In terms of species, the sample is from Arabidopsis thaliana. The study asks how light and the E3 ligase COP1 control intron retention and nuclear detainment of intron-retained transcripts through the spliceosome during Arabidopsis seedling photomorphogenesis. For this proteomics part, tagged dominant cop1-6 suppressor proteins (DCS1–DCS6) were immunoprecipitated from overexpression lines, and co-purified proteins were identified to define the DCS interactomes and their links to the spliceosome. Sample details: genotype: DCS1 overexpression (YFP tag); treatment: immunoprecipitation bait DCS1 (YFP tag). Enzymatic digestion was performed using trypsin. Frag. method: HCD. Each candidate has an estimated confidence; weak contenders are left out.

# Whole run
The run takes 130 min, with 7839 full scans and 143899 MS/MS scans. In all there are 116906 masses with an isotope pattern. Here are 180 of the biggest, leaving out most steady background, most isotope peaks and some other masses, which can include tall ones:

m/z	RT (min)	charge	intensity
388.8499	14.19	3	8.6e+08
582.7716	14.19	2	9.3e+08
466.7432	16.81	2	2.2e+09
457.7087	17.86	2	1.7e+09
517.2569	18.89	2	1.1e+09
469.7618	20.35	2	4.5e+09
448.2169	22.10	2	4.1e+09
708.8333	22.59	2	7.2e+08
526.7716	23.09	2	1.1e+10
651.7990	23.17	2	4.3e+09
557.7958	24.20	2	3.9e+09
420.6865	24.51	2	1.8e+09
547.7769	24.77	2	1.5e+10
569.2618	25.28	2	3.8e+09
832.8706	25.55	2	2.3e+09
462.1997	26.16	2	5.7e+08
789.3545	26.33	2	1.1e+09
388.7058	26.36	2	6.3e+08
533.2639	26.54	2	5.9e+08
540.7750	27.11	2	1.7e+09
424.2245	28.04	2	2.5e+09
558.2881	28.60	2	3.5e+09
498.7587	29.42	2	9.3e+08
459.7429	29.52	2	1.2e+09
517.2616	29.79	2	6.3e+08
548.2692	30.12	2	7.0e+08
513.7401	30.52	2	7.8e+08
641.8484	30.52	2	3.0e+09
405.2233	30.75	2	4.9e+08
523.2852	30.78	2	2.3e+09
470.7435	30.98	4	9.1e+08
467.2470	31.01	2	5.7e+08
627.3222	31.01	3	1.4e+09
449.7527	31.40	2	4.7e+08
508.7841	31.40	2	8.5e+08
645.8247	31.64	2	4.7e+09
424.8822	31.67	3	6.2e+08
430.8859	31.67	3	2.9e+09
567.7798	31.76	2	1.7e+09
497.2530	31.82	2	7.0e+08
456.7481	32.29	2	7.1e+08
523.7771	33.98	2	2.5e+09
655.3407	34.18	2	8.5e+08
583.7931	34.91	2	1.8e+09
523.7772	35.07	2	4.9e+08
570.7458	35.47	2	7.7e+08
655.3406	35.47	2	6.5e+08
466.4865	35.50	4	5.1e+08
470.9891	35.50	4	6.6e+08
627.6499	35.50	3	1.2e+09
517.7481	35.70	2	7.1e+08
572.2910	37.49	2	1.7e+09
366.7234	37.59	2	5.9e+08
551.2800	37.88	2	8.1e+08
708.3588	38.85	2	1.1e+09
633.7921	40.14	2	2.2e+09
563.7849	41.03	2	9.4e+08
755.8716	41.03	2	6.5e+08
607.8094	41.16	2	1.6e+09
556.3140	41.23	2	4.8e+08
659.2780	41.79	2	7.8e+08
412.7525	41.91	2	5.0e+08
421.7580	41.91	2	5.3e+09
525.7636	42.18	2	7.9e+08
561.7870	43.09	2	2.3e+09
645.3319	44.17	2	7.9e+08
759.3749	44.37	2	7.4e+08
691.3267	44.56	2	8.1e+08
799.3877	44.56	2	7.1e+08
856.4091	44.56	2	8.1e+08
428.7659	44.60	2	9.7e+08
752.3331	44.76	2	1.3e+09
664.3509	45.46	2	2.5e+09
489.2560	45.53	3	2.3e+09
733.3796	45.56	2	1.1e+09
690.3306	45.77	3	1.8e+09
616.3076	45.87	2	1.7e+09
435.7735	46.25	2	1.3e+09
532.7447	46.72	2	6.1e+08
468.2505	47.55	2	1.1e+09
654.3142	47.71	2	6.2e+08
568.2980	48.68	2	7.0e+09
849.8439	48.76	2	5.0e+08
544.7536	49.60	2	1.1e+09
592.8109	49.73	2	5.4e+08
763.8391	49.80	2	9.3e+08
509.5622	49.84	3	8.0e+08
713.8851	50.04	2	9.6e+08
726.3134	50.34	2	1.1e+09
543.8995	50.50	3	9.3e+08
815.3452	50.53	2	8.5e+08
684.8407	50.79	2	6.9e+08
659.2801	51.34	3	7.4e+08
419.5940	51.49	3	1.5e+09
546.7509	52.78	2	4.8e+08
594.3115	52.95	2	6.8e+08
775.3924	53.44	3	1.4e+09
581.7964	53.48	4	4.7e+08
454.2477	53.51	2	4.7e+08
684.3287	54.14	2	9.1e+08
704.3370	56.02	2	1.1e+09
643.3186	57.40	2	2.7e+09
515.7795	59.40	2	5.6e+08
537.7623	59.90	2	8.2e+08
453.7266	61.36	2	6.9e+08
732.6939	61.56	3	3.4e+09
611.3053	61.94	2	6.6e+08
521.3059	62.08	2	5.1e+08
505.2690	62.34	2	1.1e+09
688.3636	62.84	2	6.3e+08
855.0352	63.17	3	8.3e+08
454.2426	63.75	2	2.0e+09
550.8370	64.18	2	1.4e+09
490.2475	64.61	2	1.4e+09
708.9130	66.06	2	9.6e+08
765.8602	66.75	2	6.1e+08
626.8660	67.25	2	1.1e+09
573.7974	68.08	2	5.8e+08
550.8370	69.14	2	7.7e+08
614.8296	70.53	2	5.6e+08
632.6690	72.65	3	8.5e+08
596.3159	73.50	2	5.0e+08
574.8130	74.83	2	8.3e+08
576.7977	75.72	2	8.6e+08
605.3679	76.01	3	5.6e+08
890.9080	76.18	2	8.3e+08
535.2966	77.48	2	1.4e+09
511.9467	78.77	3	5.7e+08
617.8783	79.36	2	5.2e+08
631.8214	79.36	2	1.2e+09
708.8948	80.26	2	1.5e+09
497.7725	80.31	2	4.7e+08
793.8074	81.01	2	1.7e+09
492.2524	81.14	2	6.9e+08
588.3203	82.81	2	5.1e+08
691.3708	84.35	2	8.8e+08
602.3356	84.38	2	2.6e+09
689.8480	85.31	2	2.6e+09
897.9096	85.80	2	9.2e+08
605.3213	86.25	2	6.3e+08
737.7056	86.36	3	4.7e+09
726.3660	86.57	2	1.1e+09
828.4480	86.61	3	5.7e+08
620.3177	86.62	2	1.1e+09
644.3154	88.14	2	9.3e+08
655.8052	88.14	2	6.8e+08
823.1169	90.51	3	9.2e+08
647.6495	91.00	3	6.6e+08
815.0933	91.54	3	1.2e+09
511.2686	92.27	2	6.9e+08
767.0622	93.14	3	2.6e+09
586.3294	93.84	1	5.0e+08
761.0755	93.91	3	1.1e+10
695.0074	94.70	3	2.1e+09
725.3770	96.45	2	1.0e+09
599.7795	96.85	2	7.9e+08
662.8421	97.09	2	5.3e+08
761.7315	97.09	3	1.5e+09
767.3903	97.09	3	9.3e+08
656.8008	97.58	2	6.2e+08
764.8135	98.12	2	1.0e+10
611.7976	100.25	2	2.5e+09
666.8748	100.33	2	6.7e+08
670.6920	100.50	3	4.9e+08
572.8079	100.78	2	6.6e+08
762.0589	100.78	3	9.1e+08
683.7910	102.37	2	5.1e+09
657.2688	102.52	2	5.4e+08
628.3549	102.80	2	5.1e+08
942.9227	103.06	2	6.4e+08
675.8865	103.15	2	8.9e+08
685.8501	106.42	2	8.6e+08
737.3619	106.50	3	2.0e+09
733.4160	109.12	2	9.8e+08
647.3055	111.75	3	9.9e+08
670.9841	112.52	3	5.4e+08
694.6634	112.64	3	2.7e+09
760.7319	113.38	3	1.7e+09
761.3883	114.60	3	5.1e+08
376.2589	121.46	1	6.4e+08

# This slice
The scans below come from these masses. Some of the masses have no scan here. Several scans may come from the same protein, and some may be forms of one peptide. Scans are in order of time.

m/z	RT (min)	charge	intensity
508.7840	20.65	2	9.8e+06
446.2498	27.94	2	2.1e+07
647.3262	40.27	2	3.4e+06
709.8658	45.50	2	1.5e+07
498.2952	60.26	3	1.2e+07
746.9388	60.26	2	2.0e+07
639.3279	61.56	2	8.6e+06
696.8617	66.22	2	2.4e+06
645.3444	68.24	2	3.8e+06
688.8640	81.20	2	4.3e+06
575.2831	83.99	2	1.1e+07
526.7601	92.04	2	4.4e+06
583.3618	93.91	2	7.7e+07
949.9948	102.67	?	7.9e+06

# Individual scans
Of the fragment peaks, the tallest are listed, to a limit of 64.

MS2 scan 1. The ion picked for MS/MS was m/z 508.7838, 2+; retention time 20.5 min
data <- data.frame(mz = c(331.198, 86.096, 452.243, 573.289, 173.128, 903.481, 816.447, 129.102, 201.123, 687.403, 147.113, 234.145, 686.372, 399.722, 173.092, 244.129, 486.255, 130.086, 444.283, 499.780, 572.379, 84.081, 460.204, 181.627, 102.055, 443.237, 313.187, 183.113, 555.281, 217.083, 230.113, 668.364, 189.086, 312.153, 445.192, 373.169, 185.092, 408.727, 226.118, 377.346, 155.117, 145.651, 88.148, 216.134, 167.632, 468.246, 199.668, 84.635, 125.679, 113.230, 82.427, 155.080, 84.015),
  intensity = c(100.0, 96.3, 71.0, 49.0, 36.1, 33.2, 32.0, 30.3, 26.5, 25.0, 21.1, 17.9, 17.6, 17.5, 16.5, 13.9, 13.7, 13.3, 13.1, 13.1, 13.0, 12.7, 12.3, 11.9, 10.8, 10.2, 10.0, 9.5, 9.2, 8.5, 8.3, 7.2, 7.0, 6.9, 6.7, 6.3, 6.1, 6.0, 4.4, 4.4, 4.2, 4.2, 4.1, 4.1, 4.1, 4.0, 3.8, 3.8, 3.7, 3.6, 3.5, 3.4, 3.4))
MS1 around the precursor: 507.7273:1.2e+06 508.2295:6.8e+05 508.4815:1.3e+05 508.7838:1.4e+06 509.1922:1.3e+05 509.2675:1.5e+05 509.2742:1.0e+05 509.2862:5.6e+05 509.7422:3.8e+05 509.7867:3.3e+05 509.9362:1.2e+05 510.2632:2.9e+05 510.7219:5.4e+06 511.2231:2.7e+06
Ions assigned:
  147.113 y(1)
  234.145 y(2)
  331.198 y(3)
  444.283 y(4)
  572.379 y(5)
  687.403 y(6)
  816.447 y(7)
  408.727 y(7)^2
  903.481 y(8)
  452.243 y(8)^2
  201.123 b(2)
  445.192 b(4)
  573.289 b(5)
  686.372 b(6)
  129.102 y(1)-H2O
  130.086 y(1)-NH3
  216.134 y(2)-H2O
  313.187 y(3)-H2O
  399.722 y(7)-H2O^2
  443.237 y(8)-H2O^2
  183.113 b(2)-H2O
  312.153 b(3)-H2O
  555.281 b(5)-H2O
  668.364 b(6)-H2O
  173.128 a(2)
  499.780 p-H2O^2
  185.092 int(PS)
  189.086 int(SE-CO)
  217.083 int(SE)
  244.129 int(DK)
  373.169 int(EDK)
  460.204 int(SEDK)
  486.255 int(EDKI)
  84.081 imm K-NH3
  86.096 imm L/I
  102.055 imm E
Match: LSEDKIPSK 99%
Protein: Synaptotagmin-1 (SYT1, Q9SKR2)

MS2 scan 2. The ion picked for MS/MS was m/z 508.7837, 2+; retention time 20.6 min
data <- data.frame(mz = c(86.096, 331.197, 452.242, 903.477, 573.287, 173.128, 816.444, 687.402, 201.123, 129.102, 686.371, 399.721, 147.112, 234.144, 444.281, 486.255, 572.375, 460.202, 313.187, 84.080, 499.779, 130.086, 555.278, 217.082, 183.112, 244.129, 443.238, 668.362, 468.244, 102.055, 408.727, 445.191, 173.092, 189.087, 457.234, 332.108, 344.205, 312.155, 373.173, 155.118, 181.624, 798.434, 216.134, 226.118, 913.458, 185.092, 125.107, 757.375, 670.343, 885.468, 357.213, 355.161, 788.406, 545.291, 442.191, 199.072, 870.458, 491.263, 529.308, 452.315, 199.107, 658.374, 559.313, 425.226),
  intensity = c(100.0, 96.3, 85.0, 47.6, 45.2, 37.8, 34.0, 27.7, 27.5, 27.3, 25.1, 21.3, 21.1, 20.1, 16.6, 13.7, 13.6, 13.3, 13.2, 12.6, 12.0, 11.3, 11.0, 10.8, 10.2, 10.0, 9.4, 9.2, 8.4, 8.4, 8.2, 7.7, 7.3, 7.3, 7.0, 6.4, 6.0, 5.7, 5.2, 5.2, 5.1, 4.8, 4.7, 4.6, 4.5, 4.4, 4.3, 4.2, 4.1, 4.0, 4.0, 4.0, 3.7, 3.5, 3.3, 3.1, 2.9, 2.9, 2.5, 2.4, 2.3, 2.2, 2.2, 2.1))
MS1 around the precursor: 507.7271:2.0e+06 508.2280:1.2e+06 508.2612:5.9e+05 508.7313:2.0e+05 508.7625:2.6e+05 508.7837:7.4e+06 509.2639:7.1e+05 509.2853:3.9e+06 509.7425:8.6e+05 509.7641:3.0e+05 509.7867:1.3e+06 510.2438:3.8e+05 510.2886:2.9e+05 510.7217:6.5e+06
The same precursor as scan 1 and at about the same time. Shared peaks include that scan's y(3), y(4), y(5), y(6), y(7), y(7)^2, y(8) and y(8)^2.
Ions assigned:
  147.112 y(1)
  234.144 y(2)
  331.197 y(3)
  444.281 y(4)
  572.375 y(5)
  687.402 y(6)
  344.205 y(6)^2
  816.444 y(7)
  408.727 y(7)^2
  903.477 y(8)
  452.242 y(8)^2
  201.123 b(2)
  445.191 b(4)
  573.287 b(5)
  686.371 b(6)
  870.458 b(8)
  129.102 y(1)-H2O
  130.086 y(1)-NH3
  216.134 y(2)-H2O
  313.187 y(3)-H2O
  798.434 y(7)-H2O
  399.721 y(7)-H2O^2
  885.468 y(8)-H2O
  443.238 y(8)-H2O^2
  183.112 b(2)-H2O
  312.155 b(3)-H2O
  555.278 b(5)-H2O
  668.362 b(6)-H2O
  173.128 a(2)
  545.291 a(5)
  658.374 a(6)
  499.779 p-H2O^2
  185.092 int(PS)
  189.087 int(SE-CO)
  199.072 int(SE-H2O)
  217.082 int(SE)
  244.129 int(DK)
  332.108 int(SED)
  355.161 int(EDK-H2O)
  357.213 int(DKI)
  373.173 int(EDK)
  460.202 int(SEDK)
  486.255 int(EDKI)
  84.080 imm K-NH3
  86.096 imm L/I
  102.055 imm E
Match: LSEDKIPSK 99%
Protein: Synaptotagmin-1 (SYT1, Q9SKR2)

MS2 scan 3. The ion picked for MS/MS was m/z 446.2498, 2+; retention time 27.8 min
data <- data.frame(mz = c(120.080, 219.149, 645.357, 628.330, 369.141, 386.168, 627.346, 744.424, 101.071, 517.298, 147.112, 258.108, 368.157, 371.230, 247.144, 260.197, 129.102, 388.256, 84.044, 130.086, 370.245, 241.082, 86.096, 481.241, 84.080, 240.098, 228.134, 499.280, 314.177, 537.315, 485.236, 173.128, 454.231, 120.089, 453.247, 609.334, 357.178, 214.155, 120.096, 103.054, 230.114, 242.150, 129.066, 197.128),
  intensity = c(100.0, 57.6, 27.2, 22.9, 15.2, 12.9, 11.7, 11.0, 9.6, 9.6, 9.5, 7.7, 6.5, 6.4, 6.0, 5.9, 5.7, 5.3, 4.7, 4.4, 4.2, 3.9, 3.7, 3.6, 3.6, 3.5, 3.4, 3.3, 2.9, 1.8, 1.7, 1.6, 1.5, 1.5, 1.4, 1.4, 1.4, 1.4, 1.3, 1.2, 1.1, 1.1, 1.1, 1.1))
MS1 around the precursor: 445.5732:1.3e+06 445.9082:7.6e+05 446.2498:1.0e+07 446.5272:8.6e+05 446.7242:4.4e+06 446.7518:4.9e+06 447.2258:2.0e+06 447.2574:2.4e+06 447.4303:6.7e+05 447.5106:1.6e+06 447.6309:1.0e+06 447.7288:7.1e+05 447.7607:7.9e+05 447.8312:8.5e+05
Ions assigned:
  147.112 y(1)
  260.197 y(2)
  388.256 y(3)
  517.298 y(4)
  645.357 y(5)
  744.424 y(6)
  247.144 b(2)
  129.102 y(1)-H2O
  130.086 y(1)-NH3
  370.245 y(3)-H2O
  371.230 y(3)-NH3
  627.346 y(5)-H2O
  628.330 y(5)-NH3
  314.177 y(5)-H2O^2
  219.149 a(2)
  214.155 int(QI-CO)
  228.134 int(VQ)
  230.114 int(QE-CO)
  240.098 int(QE-H2O)
  242.150 int(QI)
  258.108 int(QE)
  357.178 int(VQE)
  368.157 int(QEQ-H2O)
  386.168 int(QEQ)
  485.236 int(VQEQ)
  84.044 imm E-H2O
  84.080 imm K-NH3
  86.096 imm L/I
  101.071 imm Q
  120.080 imm F
Match: FVQEQIK 99%
Protein: Synaptotagmin-1 (SYT1, Q9SKR2)

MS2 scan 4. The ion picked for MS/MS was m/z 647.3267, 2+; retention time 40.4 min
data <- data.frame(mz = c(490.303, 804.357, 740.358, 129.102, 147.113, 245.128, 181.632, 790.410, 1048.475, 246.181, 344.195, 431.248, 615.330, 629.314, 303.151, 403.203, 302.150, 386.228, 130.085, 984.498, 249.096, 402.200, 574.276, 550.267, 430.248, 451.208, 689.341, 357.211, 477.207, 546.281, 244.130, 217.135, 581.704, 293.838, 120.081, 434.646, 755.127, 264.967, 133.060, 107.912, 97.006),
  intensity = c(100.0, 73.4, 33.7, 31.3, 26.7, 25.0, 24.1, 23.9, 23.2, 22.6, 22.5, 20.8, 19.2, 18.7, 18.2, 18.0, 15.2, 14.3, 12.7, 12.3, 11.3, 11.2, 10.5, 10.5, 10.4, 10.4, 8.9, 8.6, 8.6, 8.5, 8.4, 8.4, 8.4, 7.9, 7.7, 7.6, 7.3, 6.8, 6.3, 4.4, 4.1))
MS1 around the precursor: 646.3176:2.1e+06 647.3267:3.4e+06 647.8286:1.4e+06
Ions assigned:
  147.113 y(1)
  246.181 y(2)
  490.303 y(4)
  790.410 y(8)
  244.130 b(2)
  357.211 b(3)
  804.357 b(8)
  451.208 b(9)^2
  1048.475 b(10)
  574.276 b(11)^2
  129.102 y(1)-H2O
  130.085 y(1)-NH3
  740.358 b(8)-CH4SO
  615.330 p-CH4SO^2
  217.135 int(PF-CO)
  245.128 int(PF)
  344.195 int(PFV)
  120.081 imm F
Match: KDLM(ox)GGADPFVK 99%
Protein: Synaptotagmin-1 (SYT1, Q9SKR2)

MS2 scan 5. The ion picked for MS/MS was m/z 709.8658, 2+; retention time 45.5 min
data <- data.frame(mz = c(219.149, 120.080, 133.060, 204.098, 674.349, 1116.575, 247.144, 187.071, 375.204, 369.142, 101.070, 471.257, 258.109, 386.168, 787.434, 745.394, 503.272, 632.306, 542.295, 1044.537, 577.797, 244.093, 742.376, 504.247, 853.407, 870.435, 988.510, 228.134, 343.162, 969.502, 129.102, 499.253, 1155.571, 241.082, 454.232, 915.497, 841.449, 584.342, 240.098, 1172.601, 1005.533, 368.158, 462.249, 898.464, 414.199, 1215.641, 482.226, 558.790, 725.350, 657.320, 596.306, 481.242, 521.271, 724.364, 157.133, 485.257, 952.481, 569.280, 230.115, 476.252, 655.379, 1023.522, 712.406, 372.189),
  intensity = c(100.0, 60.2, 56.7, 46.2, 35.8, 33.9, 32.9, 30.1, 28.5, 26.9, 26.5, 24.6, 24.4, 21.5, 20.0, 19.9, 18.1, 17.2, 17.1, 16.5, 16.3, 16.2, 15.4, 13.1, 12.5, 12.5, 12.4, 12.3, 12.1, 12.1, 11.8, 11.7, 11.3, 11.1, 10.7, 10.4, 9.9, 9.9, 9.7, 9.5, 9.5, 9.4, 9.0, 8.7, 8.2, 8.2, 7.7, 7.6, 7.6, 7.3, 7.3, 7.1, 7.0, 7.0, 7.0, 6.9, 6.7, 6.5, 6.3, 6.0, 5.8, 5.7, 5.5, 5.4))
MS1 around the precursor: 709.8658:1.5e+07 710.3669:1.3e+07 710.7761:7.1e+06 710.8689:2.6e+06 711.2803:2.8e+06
Against scan 3, this peptide measures about 527.23 Da heavier. Recurring here: scan 3's b(2). Shifted by that mass: that scan's y(1) to 674.349 (y(6) here), y(2) to 787.434 (y(7) here), y(3) to 915.497 (y(8) here), y(4) to 1044.537 (y(9) here), y(5) to 1172.601 (y(10) here).
Ions assigned:
  133.060 y(1)
  204.098 y(2)
  674.349 y(6)
  787.434 y(7)
  915.497 y(8)
  1044.537 y(9)
  1172.601 y(10)
  247.144 b(2)
  375.204 b(3)
  504.247 b(4)
  632.306 b(5)
  745.394 b(6)
  988.510 b(8)
  1116.575 b(9)
  558.790 b(9)^2
  1215.641 b(10)
  187.071 y(2)-NH3
  414.199 y(4)-NH3
  657.320 y(6)-NH3
  898.464 y(8)-NH3
  1155.571 y(10)-NH3
  577.797 y(10)-H2O^2
  219.149 a(2)
  476.252 a(4)
  228.134 int(VQ)
  230.115 int(QE-CO)
  240.098 int(QE-H2O)
  244.093 int(DQ)
  258.109 int(QE)
  343.162 int(DQV)
  368.158 int(QEQ-H2O)
  372.189 int(KDQ)
  386.168 int(QEQ)
  471.257 int(KDQV)
  499.253 int(QEQI)
  101.070 imm Q
  120.080 imm F
Match: FVQEQIKDQVAN 99%
Protein: Synaptotagmin-1 (SYT1, Q9SKR2)

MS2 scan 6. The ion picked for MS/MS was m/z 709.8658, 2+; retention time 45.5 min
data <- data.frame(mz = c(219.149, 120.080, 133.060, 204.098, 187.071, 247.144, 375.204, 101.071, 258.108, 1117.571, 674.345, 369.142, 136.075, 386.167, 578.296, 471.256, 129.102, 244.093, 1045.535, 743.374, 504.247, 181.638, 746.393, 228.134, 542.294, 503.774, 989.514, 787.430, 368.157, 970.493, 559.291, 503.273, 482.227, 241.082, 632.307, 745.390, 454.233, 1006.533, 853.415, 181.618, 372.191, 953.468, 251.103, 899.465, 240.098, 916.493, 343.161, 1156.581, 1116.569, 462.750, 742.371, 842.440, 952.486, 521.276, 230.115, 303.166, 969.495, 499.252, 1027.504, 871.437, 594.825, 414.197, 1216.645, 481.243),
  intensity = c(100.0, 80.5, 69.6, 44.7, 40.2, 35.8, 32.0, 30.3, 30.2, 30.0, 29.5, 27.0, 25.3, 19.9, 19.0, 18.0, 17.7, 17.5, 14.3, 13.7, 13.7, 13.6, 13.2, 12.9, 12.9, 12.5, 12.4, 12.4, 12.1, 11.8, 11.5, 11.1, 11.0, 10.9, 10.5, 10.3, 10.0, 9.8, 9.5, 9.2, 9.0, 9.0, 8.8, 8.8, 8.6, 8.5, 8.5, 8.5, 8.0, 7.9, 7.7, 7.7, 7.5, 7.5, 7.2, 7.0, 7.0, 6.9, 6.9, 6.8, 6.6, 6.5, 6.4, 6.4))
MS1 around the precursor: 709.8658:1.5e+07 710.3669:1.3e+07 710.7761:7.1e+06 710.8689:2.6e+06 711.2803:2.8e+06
Same precursor as scan 5 and at about the same time. Shared peaks include scan 5's b(4), b(5), b(6), b(9), y(1), y(2), y(6) and y(7).
Ions assigned:
  133.060 y(1)
  204.098 y(2)
  303.166 y(3)
  674.345 y(6)
  787.430 y(7)
  247.144 b(2)
  375.204 b(3)
  504.247 b(4)
  632.307 b(5)
  745.390 b(6)
  1116.569 b(9)
  187.071 y(2)-NH3
  414.197 y(4)-NH3
  1027.504 y(9)-NH3
  970.493 b(8)-H2O
  219.149 a(2)
  228.134 int(VQ)
  230.115 int(QE-CO)
  240.098 int(QE-H2O)
  244.093 int(DQ)
  258.108 int(QE)
  343.161 int(DQV)
  368.157 int(QEQ-H2O)
  386.167 int(QEQ)
  471.256 int(KDQV)
  499.252 int(QEQI)
  101.071 imm Q
  120.080 imm F
Match: FVQEQIKDQVAN 99%
Protein: Synaptotagmin-1 (SYT1, Q9SKR2)

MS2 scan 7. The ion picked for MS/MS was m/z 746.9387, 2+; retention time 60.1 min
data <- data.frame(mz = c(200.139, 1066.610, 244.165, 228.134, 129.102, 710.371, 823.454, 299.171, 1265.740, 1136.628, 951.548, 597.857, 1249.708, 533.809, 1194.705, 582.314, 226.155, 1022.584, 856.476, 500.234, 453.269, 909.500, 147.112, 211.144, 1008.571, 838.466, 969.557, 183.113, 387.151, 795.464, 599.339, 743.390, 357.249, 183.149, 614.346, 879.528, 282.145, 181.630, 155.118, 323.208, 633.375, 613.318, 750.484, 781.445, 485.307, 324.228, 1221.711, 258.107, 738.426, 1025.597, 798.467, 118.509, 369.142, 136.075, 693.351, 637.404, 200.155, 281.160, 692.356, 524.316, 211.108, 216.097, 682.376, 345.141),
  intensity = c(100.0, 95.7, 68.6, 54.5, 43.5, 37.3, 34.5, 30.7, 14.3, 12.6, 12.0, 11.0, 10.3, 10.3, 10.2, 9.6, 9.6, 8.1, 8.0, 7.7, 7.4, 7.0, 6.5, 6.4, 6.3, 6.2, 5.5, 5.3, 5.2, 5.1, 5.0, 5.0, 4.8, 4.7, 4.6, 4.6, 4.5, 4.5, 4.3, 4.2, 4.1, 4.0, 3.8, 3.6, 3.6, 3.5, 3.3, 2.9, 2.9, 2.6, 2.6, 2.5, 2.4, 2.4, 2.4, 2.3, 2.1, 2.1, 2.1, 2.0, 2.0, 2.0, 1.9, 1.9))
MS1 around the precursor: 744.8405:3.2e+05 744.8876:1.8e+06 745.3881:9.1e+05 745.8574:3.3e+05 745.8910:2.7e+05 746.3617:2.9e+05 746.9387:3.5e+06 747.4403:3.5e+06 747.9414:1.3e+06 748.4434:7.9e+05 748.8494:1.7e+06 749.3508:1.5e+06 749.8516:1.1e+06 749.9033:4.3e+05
Ions assigned:
  147.112 y(1)
  244.165 y(2)
  357.249 y(3)
  485.307 y(4)
  614.346 y(5)
  743.390 y(6)
  856.476 y(7)
  969.557 y(8)
  1066.610 y(9)
  533.809 y(9)^2
  1194.705 y(10)
  597.857 y(10)^2
  1265.740 y(11)
  633.375 y(11)^2
  228.134 b(2)
  299.171 b(3)
  524.316 b(5)
  637.404 b(6)
  750.484 b(7)
  879.528 b(8)
  1008.571 b(9)
  1136.628 b(10)
  1249.708 b(11)
  129.102 y(1)-H2O
  226.155 y(2)-H2O
  838.466 y(7)-H2O
  951.548 y(8)-H2O
  211.108 b(2)-NH3
  281.160 b(3)-H2O
  282.145 b(3)-NH3
  200.139 a(2)
  1221.711 a(11)
  738.426 p-NH3^2
  183.149 int(PI-CO)
  211.144 int(PI)
  258.107 int(EQ)
  324.228 int(PII)
  369.142 int(EEQ-H2O)
  387.151 int(EEQ)
  453.269 int(PIIE)
  500.234 int(IEEQ)
  582.314 int(PIIEE)
  710.371 int(PIIEEQ)
Match: NIAKPIIEEQIPK 99%
Protein: Synaptotagmin-1 (SYT1, Q9SKR2)

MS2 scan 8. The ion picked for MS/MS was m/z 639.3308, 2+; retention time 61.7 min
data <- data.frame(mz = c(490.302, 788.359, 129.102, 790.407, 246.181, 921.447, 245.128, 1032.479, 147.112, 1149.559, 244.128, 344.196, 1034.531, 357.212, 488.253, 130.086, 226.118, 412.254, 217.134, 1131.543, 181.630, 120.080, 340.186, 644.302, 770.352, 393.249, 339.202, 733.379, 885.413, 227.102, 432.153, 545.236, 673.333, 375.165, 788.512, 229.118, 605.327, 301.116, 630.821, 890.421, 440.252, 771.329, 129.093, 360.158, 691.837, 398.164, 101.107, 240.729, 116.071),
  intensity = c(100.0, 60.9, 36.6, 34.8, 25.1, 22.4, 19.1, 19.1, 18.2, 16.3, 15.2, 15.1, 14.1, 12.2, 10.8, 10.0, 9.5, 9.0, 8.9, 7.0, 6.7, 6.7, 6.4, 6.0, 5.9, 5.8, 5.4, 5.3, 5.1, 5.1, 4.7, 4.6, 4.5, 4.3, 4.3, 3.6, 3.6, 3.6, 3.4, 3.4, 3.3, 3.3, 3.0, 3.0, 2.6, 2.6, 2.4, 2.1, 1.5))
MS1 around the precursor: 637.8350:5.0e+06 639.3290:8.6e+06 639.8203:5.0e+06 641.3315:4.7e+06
Relative to scan 4, this peptide measures about 15.99 Da lighter. The peaks in common include that scan's b(2), b(3), y(1), y(2), y(4) and y(8). Moved by the same mass: that scan's b(8) to 788.359, b(10) to 1032.479.
Ions assigned:
  147.112 y(1)
  246.181 y(2)
  393.249 y(3)
  490.302 y(4)
  605.327 y(5)
  733.379 y(7)
  790.407 y(8)
  921.447 y(9)
  1034.531 y(10)
  1149.559 y(11)
  244.128 b(2)
  357.212 b(3)
  488.253 b(4)
  673.333 b(7)
  788.359 b(8)
  885.413 b(9)
  1032.479 b(10)
  1131.543 b(11)
  129.102 y(1)-H2O
  130.086 y(1)-NH3
  226.118 b(2)-H2O
  227.102 b(2)-NH3
  339.202 b(3)-H2O
  340.186 b(3)-NH3
  770.352 b(8)-H2O
  771.329 b(8)-NH3
  101.107 a(1)
  630.821 p-NH3^2
  217.134 int(PF-CO)
  229.118 int(DL)
  245.128 int(PF)
  301.116 int(GGAD)
  344.196 int(PFV)
  360.158 int(DLM)
  120.080 imm F
Match: KDLMGGADPFVK 99%
Protein: Synaptotagmin-1 (SYT1, Q9SKR2)

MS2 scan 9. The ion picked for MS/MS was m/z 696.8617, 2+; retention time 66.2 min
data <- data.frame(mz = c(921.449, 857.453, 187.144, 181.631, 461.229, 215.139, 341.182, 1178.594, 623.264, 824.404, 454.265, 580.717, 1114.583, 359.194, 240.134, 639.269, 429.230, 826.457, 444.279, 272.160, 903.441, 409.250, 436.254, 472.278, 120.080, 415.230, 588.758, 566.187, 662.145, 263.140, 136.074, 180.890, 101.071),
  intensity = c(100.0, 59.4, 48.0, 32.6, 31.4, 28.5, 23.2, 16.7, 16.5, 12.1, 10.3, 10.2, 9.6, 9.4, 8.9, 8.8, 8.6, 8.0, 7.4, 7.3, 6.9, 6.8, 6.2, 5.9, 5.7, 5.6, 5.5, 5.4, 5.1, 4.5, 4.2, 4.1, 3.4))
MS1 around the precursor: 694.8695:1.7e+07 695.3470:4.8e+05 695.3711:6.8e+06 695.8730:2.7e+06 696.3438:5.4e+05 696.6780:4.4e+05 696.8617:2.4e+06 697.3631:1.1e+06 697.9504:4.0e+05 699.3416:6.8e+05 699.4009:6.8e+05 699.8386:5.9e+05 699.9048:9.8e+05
Ions assigned:
  824.404 y(7)
  921.449 y(8)
  461.229 y(8)^2
  1178.594 y(11)
  215.139 b(2)
  272.160 b(3)
  359.194 b(4)
  472.278 b(5)
  415.230 y(4)-CH4SO
  857.453 y(8)-CH4SO
  903.441 y(8)-H2O
  429.230 y(8)-CH4SO^2
  341.182 b(4)-H2O
  454.265 b(5)-H2O
  187.144 a(2)
  444.279 a(5)
  101.071 imm Q
  120.080 imm F
Match: TLGSLPPTFQGM(ox)K 90%
Protein: Synaptotagmin-1 (SYT1, Q9SKR2)

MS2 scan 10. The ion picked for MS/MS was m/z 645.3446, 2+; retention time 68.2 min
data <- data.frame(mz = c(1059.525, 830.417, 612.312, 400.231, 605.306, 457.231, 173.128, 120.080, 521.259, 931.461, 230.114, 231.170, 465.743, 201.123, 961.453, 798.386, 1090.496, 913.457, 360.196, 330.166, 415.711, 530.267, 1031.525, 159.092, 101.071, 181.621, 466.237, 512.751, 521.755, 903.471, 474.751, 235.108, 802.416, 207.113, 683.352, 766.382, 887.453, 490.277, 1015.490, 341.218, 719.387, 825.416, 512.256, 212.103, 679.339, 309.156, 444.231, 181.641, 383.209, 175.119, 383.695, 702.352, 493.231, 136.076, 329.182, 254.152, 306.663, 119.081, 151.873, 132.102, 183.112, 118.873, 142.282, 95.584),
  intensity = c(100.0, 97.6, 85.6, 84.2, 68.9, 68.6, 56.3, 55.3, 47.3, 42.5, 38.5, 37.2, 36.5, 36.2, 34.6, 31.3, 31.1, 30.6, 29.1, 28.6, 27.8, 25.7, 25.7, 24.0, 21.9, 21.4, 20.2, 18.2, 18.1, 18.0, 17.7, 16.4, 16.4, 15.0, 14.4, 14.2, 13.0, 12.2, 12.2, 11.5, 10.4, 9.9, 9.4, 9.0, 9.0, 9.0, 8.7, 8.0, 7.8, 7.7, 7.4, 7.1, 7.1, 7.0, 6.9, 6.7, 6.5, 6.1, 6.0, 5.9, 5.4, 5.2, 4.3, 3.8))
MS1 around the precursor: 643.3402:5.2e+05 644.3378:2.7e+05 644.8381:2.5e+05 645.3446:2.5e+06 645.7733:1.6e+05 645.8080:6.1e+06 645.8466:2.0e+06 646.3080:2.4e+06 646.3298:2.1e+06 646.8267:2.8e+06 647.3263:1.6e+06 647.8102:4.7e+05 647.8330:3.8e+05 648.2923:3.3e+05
Ions assigned:
  132.102 y(1)
  231.170 y(2)
  235.108 b(2)
  490.277 b(4)
  605.306 b(5)
  702.352 b(6)
  830.417 b(7)
  415.711 b(7)^2
  931.461 b(8)
  466.237 b(8)^2
  1059.525 b(9)
  530.267 b(9)^2
  341.218 y(3)-H2O
  913.457 b(8)-H2O
  457.231 b(8)-H2O^2
  521.259 b(9)-H2O^2
  521.755 b(9)-NH3^2
  207.113 a(2)
  903.471 a(8)
  1031.525 a(9)
  212.103 int(QT-H2O)
  230.114 int(QT)
  329.182 int(TQV)
  101.071 imm Q
  120.080 imm F
Match: FSVRDPQTQVL 99%
Protein: Synaptotagmin-1 (SYT1, Q9SKR2)

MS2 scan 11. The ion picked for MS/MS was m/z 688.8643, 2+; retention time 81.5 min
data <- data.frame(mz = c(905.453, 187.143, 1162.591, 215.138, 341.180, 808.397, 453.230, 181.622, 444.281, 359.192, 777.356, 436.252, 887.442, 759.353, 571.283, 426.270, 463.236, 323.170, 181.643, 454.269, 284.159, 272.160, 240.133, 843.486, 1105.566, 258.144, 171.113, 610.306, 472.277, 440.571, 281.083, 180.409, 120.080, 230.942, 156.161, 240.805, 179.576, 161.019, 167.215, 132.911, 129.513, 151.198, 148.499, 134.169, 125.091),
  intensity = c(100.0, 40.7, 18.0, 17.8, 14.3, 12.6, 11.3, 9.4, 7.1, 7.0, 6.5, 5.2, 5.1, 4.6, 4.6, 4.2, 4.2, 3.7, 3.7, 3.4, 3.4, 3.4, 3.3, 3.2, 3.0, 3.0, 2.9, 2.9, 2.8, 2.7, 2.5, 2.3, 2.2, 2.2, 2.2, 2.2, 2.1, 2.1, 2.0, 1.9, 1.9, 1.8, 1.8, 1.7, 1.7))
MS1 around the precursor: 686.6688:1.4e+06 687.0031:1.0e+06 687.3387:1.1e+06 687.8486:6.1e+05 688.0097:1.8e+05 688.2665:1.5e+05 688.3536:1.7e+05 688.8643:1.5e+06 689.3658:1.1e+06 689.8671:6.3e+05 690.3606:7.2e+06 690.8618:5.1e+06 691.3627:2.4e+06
Relative to scan 9, the neutral mass is about 15.99 Da lighter. Recurring here: that scan's b(2), b(3), b(4) and b(5). Shifted by that mass, divided by the ion's charge: that scan's y(7) to 808.397, y(8) to 905.453, y(8)^2 to 453.230, y(11) to 1162.591.
Ions assigned:
  463.236 y(4)
  610.306 y(5)
  808.397 y(7)
  905.453 y(8)
  453.230 y(8)^2
  1105.566 y(10)
  1162.591 y(11)
  215.138 b(2)
  272.160 b(3)
  359.192 b(4)
  472.277 b(5)
  887.442 y(8)-H2O
  341.180 b(4)-H2O
  454.269 b(5)-H2O
  187.143 a(2)
  444.281 a(5)
  171.113 int(LG)
  240.133 int(LGS-H2O)
  258.144 int(LGS)
  571.283 int(PPTFQ)
  120.080 imm F
Match: TLGSLPPTFQGMK 99%
Protein: Synaptotagmin-1 (SYT1, Q9SKR2)

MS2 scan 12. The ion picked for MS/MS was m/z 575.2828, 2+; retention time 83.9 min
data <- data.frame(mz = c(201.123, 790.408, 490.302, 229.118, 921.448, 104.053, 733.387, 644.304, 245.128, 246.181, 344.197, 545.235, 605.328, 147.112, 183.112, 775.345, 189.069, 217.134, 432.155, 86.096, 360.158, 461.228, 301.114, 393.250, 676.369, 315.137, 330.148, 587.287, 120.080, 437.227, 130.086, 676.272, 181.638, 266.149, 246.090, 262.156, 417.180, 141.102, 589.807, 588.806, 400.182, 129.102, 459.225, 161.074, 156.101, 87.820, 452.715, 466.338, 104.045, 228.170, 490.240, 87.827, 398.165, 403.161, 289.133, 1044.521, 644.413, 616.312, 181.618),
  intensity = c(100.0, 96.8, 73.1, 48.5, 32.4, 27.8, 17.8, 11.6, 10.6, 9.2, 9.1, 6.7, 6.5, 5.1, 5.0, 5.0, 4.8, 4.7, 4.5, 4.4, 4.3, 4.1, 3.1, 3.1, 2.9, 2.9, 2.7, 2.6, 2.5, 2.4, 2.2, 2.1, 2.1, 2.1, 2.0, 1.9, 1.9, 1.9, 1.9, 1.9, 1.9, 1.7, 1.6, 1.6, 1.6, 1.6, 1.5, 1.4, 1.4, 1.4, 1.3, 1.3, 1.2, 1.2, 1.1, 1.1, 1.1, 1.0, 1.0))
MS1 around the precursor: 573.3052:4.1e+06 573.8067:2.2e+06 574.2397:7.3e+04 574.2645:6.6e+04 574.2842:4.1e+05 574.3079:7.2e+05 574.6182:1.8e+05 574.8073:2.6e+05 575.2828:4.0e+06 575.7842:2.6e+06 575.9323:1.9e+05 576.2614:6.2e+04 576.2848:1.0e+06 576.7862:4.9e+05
Against scan 8, this peptide measures about 128.10 Da lighter. Recurring here: scan 8's y(1), y(2), y(3), y(4), y(5), y(7), y(8) and y(9). Moved by the same mass: that scan's b(3) to 229.118 (b(2) here), b(4) to 360.158 (b(3) here), b(7) to 545.235 (b(6) here).
Ions assigned:
  147.112 y(1)
  246.181 y(2)
  393.250 y(3)
  490.302 y(4)
  605.328 y(5)
  676.369 y(6)
  733.387 y(7)
  790.408 y(8)
  921.448 y(9)
  461.228 y(9)^2
  229.118 b(2)
  360.158 b(3)
  417.180 b(4)
  545.235 b(6)
  129.102 y(1)-H2O
  130.086 y(1)-NH3
  228.170 y(2)-H2O
  452.715 y(9)-NH3^2
  201.123 a(2)
  161.074 int(MG-CO)
  189.069 int(MG)
  217.134 int(PF-CO)
  245.128 int(PF)
  246.090 int(MGG)
  301.114 int(GGAD)
  344.197 int(PFV)
  459.225 int(DPFV)
  86.096 imm L/I
  104.053 imm M
  120.080 imm F
Match: DLMGGADPFVK 99%
Protein: Synaptotagmin-1 (SYT1, Q9SKR2)

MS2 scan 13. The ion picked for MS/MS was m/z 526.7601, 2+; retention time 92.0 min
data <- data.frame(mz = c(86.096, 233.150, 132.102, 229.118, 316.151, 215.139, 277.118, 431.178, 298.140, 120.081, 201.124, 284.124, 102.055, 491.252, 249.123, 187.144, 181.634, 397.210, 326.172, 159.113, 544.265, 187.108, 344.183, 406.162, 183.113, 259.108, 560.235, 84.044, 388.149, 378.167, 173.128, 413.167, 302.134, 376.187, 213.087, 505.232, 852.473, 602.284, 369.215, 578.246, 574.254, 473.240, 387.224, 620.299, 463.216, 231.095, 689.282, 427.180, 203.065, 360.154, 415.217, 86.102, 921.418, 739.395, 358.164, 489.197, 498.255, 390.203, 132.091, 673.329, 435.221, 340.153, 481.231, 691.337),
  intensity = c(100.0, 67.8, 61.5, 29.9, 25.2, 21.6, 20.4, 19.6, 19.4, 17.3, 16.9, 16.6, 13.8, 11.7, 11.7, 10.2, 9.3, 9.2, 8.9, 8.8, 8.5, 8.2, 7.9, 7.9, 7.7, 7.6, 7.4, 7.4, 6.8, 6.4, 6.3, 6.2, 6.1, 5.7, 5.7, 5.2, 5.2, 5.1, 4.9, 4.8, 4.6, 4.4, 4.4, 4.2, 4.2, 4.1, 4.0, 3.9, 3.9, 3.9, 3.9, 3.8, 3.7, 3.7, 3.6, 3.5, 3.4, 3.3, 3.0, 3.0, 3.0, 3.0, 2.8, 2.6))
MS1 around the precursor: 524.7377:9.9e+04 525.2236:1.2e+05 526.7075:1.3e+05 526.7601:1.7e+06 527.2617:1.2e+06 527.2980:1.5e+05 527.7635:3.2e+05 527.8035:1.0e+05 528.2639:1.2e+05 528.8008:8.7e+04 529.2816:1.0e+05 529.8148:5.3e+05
Ions assigned:
  132.102 y(1)
  233.150 y(2)
  229.118 b(2)
  316.151 b(3)
  415.217 b(4)
  544.265 b(5)
  691.337 b(6)
  921.418 b(8)
  215.139 y(2)-H2O
  344.183 y(3)-H2O
  491.252 y(4)-H2O
  620.299 y(5)-H2O
  298.140 b(3)-H2O
  397.210 b(4)-H2O
  673.329 b(6)-H2O
  201.124 a(2)
  387.224 a(4)
  159.113 int(SV-CO)
  187.108 int(SV)
  203.065 int(DS)
  213.087 int(ET-H2O)
  231.095 int(ET)
  249.123 int(EF-CO)
  259.108 int(EF-H2O)
  277.118 int(EF)
  284.124 int(DSV-H2O)
  302.134 int(DSV)
  360.154 int(FET-H2O)
  376.187 int(VEF)
  378.167 int(FET)
  388.149 int(EFE-H2O)
  406.162 int(EFE)
  431.178 int(DSVE)
  463.216 int(SVEF)
  505.232 int(VEFE)
  84.044 imm E-H2O
  86.096 imm L/I
  102.055 imm E
  120.081 imm F
Match: IDSVEFETL 99%
Protein: Synaptotagmin-1 (SYT1, Q9SKR2)

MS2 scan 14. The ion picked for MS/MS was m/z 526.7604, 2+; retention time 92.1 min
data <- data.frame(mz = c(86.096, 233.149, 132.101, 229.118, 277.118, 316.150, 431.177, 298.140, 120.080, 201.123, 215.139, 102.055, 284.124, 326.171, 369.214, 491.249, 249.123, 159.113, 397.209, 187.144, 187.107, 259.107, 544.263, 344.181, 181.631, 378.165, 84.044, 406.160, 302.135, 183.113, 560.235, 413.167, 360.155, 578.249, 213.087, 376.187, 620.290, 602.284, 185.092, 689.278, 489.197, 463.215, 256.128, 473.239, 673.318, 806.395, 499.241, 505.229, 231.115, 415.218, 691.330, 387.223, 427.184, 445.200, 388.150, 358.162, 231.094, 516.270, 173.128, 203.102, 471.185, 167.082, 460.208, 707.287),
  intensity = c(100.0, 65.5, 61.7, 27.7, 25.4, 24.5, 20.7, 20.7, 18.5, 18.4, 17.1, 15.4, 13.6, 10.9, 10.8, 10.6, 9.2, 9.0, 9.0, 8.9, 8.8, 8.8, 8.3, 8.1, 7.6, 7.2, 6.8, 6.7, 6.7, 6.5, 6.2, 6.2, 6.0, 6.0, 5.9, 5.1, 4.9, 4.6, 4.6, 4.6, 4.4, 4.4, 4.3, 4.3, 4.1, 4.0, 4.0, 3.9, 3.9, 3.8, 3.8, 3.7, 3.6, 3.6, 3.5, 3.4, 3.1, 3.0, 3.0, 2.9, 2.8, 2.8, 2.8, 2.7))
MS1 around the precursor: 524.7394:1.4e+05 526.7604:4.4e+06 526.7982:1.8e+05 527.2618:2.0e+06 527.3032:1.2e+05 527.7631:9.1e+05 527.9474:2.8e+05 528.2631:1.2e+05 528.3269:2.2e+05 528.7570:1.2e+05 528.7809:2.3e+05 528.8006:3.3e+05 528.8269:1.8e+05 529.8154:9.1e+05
The same precursor as scan 13 and at about the same time. The peaks in common include scan 13's b(2), b(3), b(4), b(5), b(6), y(1) and y(2).
Ions assigned:
  132.101 y(1)
  233.149 y(2)
  229.118 b(2)
  316.150 b(3)
  415.218 b(4)
  544.263 b(5)
  691.330 b(6)
  215.139 y(2)-H2O
  344.181 y(3)-H2O
  491.249 y(4)-H2O
  620.290 y(5)-H2O
  806.395 y(7)-H2O
  298.140 b(3)-H2O
  397.209 b(4)-H2O
  673.318 b(6)-H2O
  201.123 a(2)
  387.223 a(4)
  159.113 int(SV-CO)
  187.107 int(SV)
  249.123 int(EF-CO)
  259.107 int(EF-H2O)
  277.118 int(EF)
  284.124 int(DSV-H2O)
  302.135 int(DSV)
  360.155 int(FET-H2O)
  376.187 int(VEF)
  378.165 int(FET)
  388.150 int(EFE-H2O)
  406.160 int(EFE)
  431.177 int(DSVE)
  463.215 int(SVEF)
  505.229 int(VEFE)
  84.044 imm E-H2O
  86.096 imm L/I
  102.055 imm E
  120.080 imm F
Match: IDSVEFETL 99%
Protein: Synaptotagmin-1 (SYT1, Q9SKR2)

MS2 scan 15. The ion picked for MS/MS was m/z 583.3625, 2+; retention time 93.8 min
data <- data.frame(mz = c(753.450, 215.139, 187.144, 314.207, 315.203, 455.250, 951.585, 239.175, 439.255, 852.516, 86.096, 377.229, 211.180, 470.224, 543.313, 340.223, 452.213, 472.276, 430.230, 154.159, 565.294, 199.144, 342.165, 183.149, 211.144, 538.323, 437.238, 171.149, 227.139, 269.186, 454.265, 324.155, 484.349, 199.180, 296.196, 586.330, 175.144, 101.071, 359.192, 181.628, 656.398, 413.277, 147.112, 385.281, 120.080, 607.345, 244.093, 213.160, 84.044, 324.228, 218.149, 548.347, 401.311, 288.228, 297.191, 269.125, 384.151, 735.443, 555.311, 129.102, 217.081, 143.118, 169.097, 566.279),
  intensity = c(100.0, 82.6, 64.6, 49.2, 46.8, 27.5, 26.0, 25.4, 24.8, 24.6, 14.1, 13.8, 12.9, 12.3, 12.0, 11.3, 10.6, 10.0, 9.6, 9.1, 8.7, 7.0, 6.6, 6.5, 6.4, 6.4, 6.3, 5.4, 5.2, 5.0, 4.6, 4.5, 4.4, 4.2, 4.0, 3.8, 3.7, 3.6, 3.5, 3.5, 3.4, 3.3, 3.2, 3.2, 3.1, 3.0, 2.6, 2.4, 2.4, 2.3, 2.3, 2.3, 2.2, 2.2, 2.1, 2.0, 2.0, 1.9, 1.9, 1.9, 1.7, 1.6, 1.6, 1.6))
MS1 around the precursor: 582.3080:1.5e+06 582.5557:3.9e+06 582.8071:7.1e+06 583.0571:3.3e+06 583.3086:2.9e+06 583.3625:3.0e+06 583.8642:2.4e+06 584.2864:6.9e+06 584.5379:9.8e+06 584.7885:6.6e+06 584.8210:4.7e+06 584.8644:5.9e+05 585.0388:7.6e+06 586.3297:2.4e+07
Ions assigned:
  147.112 y(1)
  218.149 y(2)
  315.203 y(3)
  430.230 y(4)
  543.313 y(5)
  656.398 y(6)
  753.450 y(7)
  377.229 y(7)^2
  852.516 y(8)
  951.585 y(9)
  215.139 b(2)
  314.207 b(3)
  413.277 b(4)
  129.102 y(1)-H2O
  297.191 y(3)-H2O
  735.443 y(7)-H2O
  296.196 b(3)-H2O
  187.144 a(2)
  385.281 a(4)
  169.097 int(PA)
  171.149 int(VV-CO)
  183.149 int(PI-CO)
  199.144 int(VV)
  211.144 int(PI)
  213.160 int(LV)
  324.228 int(PIL)
  439.255 int(PILD)
  607.345 int(PILDPA)
  86.096 imm L/I
Match: TLVVPILDPAK 99%
Protein: Synaptotagmin-1 (SYT1, Q9SKR2)

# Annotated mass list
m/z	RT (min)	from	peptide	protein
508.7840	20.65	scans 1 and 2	LSEDKIPSK	SYT1
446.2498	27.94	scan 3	FVQEQIK	SYT1
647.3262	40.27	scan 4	KDLM(ox)GGADPFVK	SYT1
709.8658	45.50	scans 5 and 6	FVQEQIKDQVAN	SYT1
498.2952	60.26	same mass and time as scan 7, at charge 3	NIAKPIIEEQIPK	SYT1
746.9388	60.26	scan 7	NIAKPIIEEQIPK	SYT1
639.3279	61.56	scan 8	KDLMGGADPFVK	SYT1
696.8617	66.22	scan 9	TLGSLPPTFQGM(ox)K	SYT1
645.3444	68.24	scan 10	FSVRDPQTQVL	SYT1
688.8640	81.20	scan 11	TLGSLPPTFQGMK	SYT1
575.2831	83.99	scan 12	DLMGGADPFVK	SYT1
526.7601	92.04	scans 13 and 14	IDSVEFETL	SYT1
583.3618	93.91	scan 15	TLVVPILDPAK	SYT1
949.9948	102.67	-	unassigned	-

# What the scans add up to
- Scans 1, 2, 3, 4, 5, 6, 7, 8, 9, 10, 11, 12, 13, 14 and 15: 10 peptides of Synaptotagmin-1 (SYT1, Q9SKR2). These scans cover residues 95-107, 110-131, 225-236, 243-253, 275-286, 289-297 and 316-326 of its 541 residues.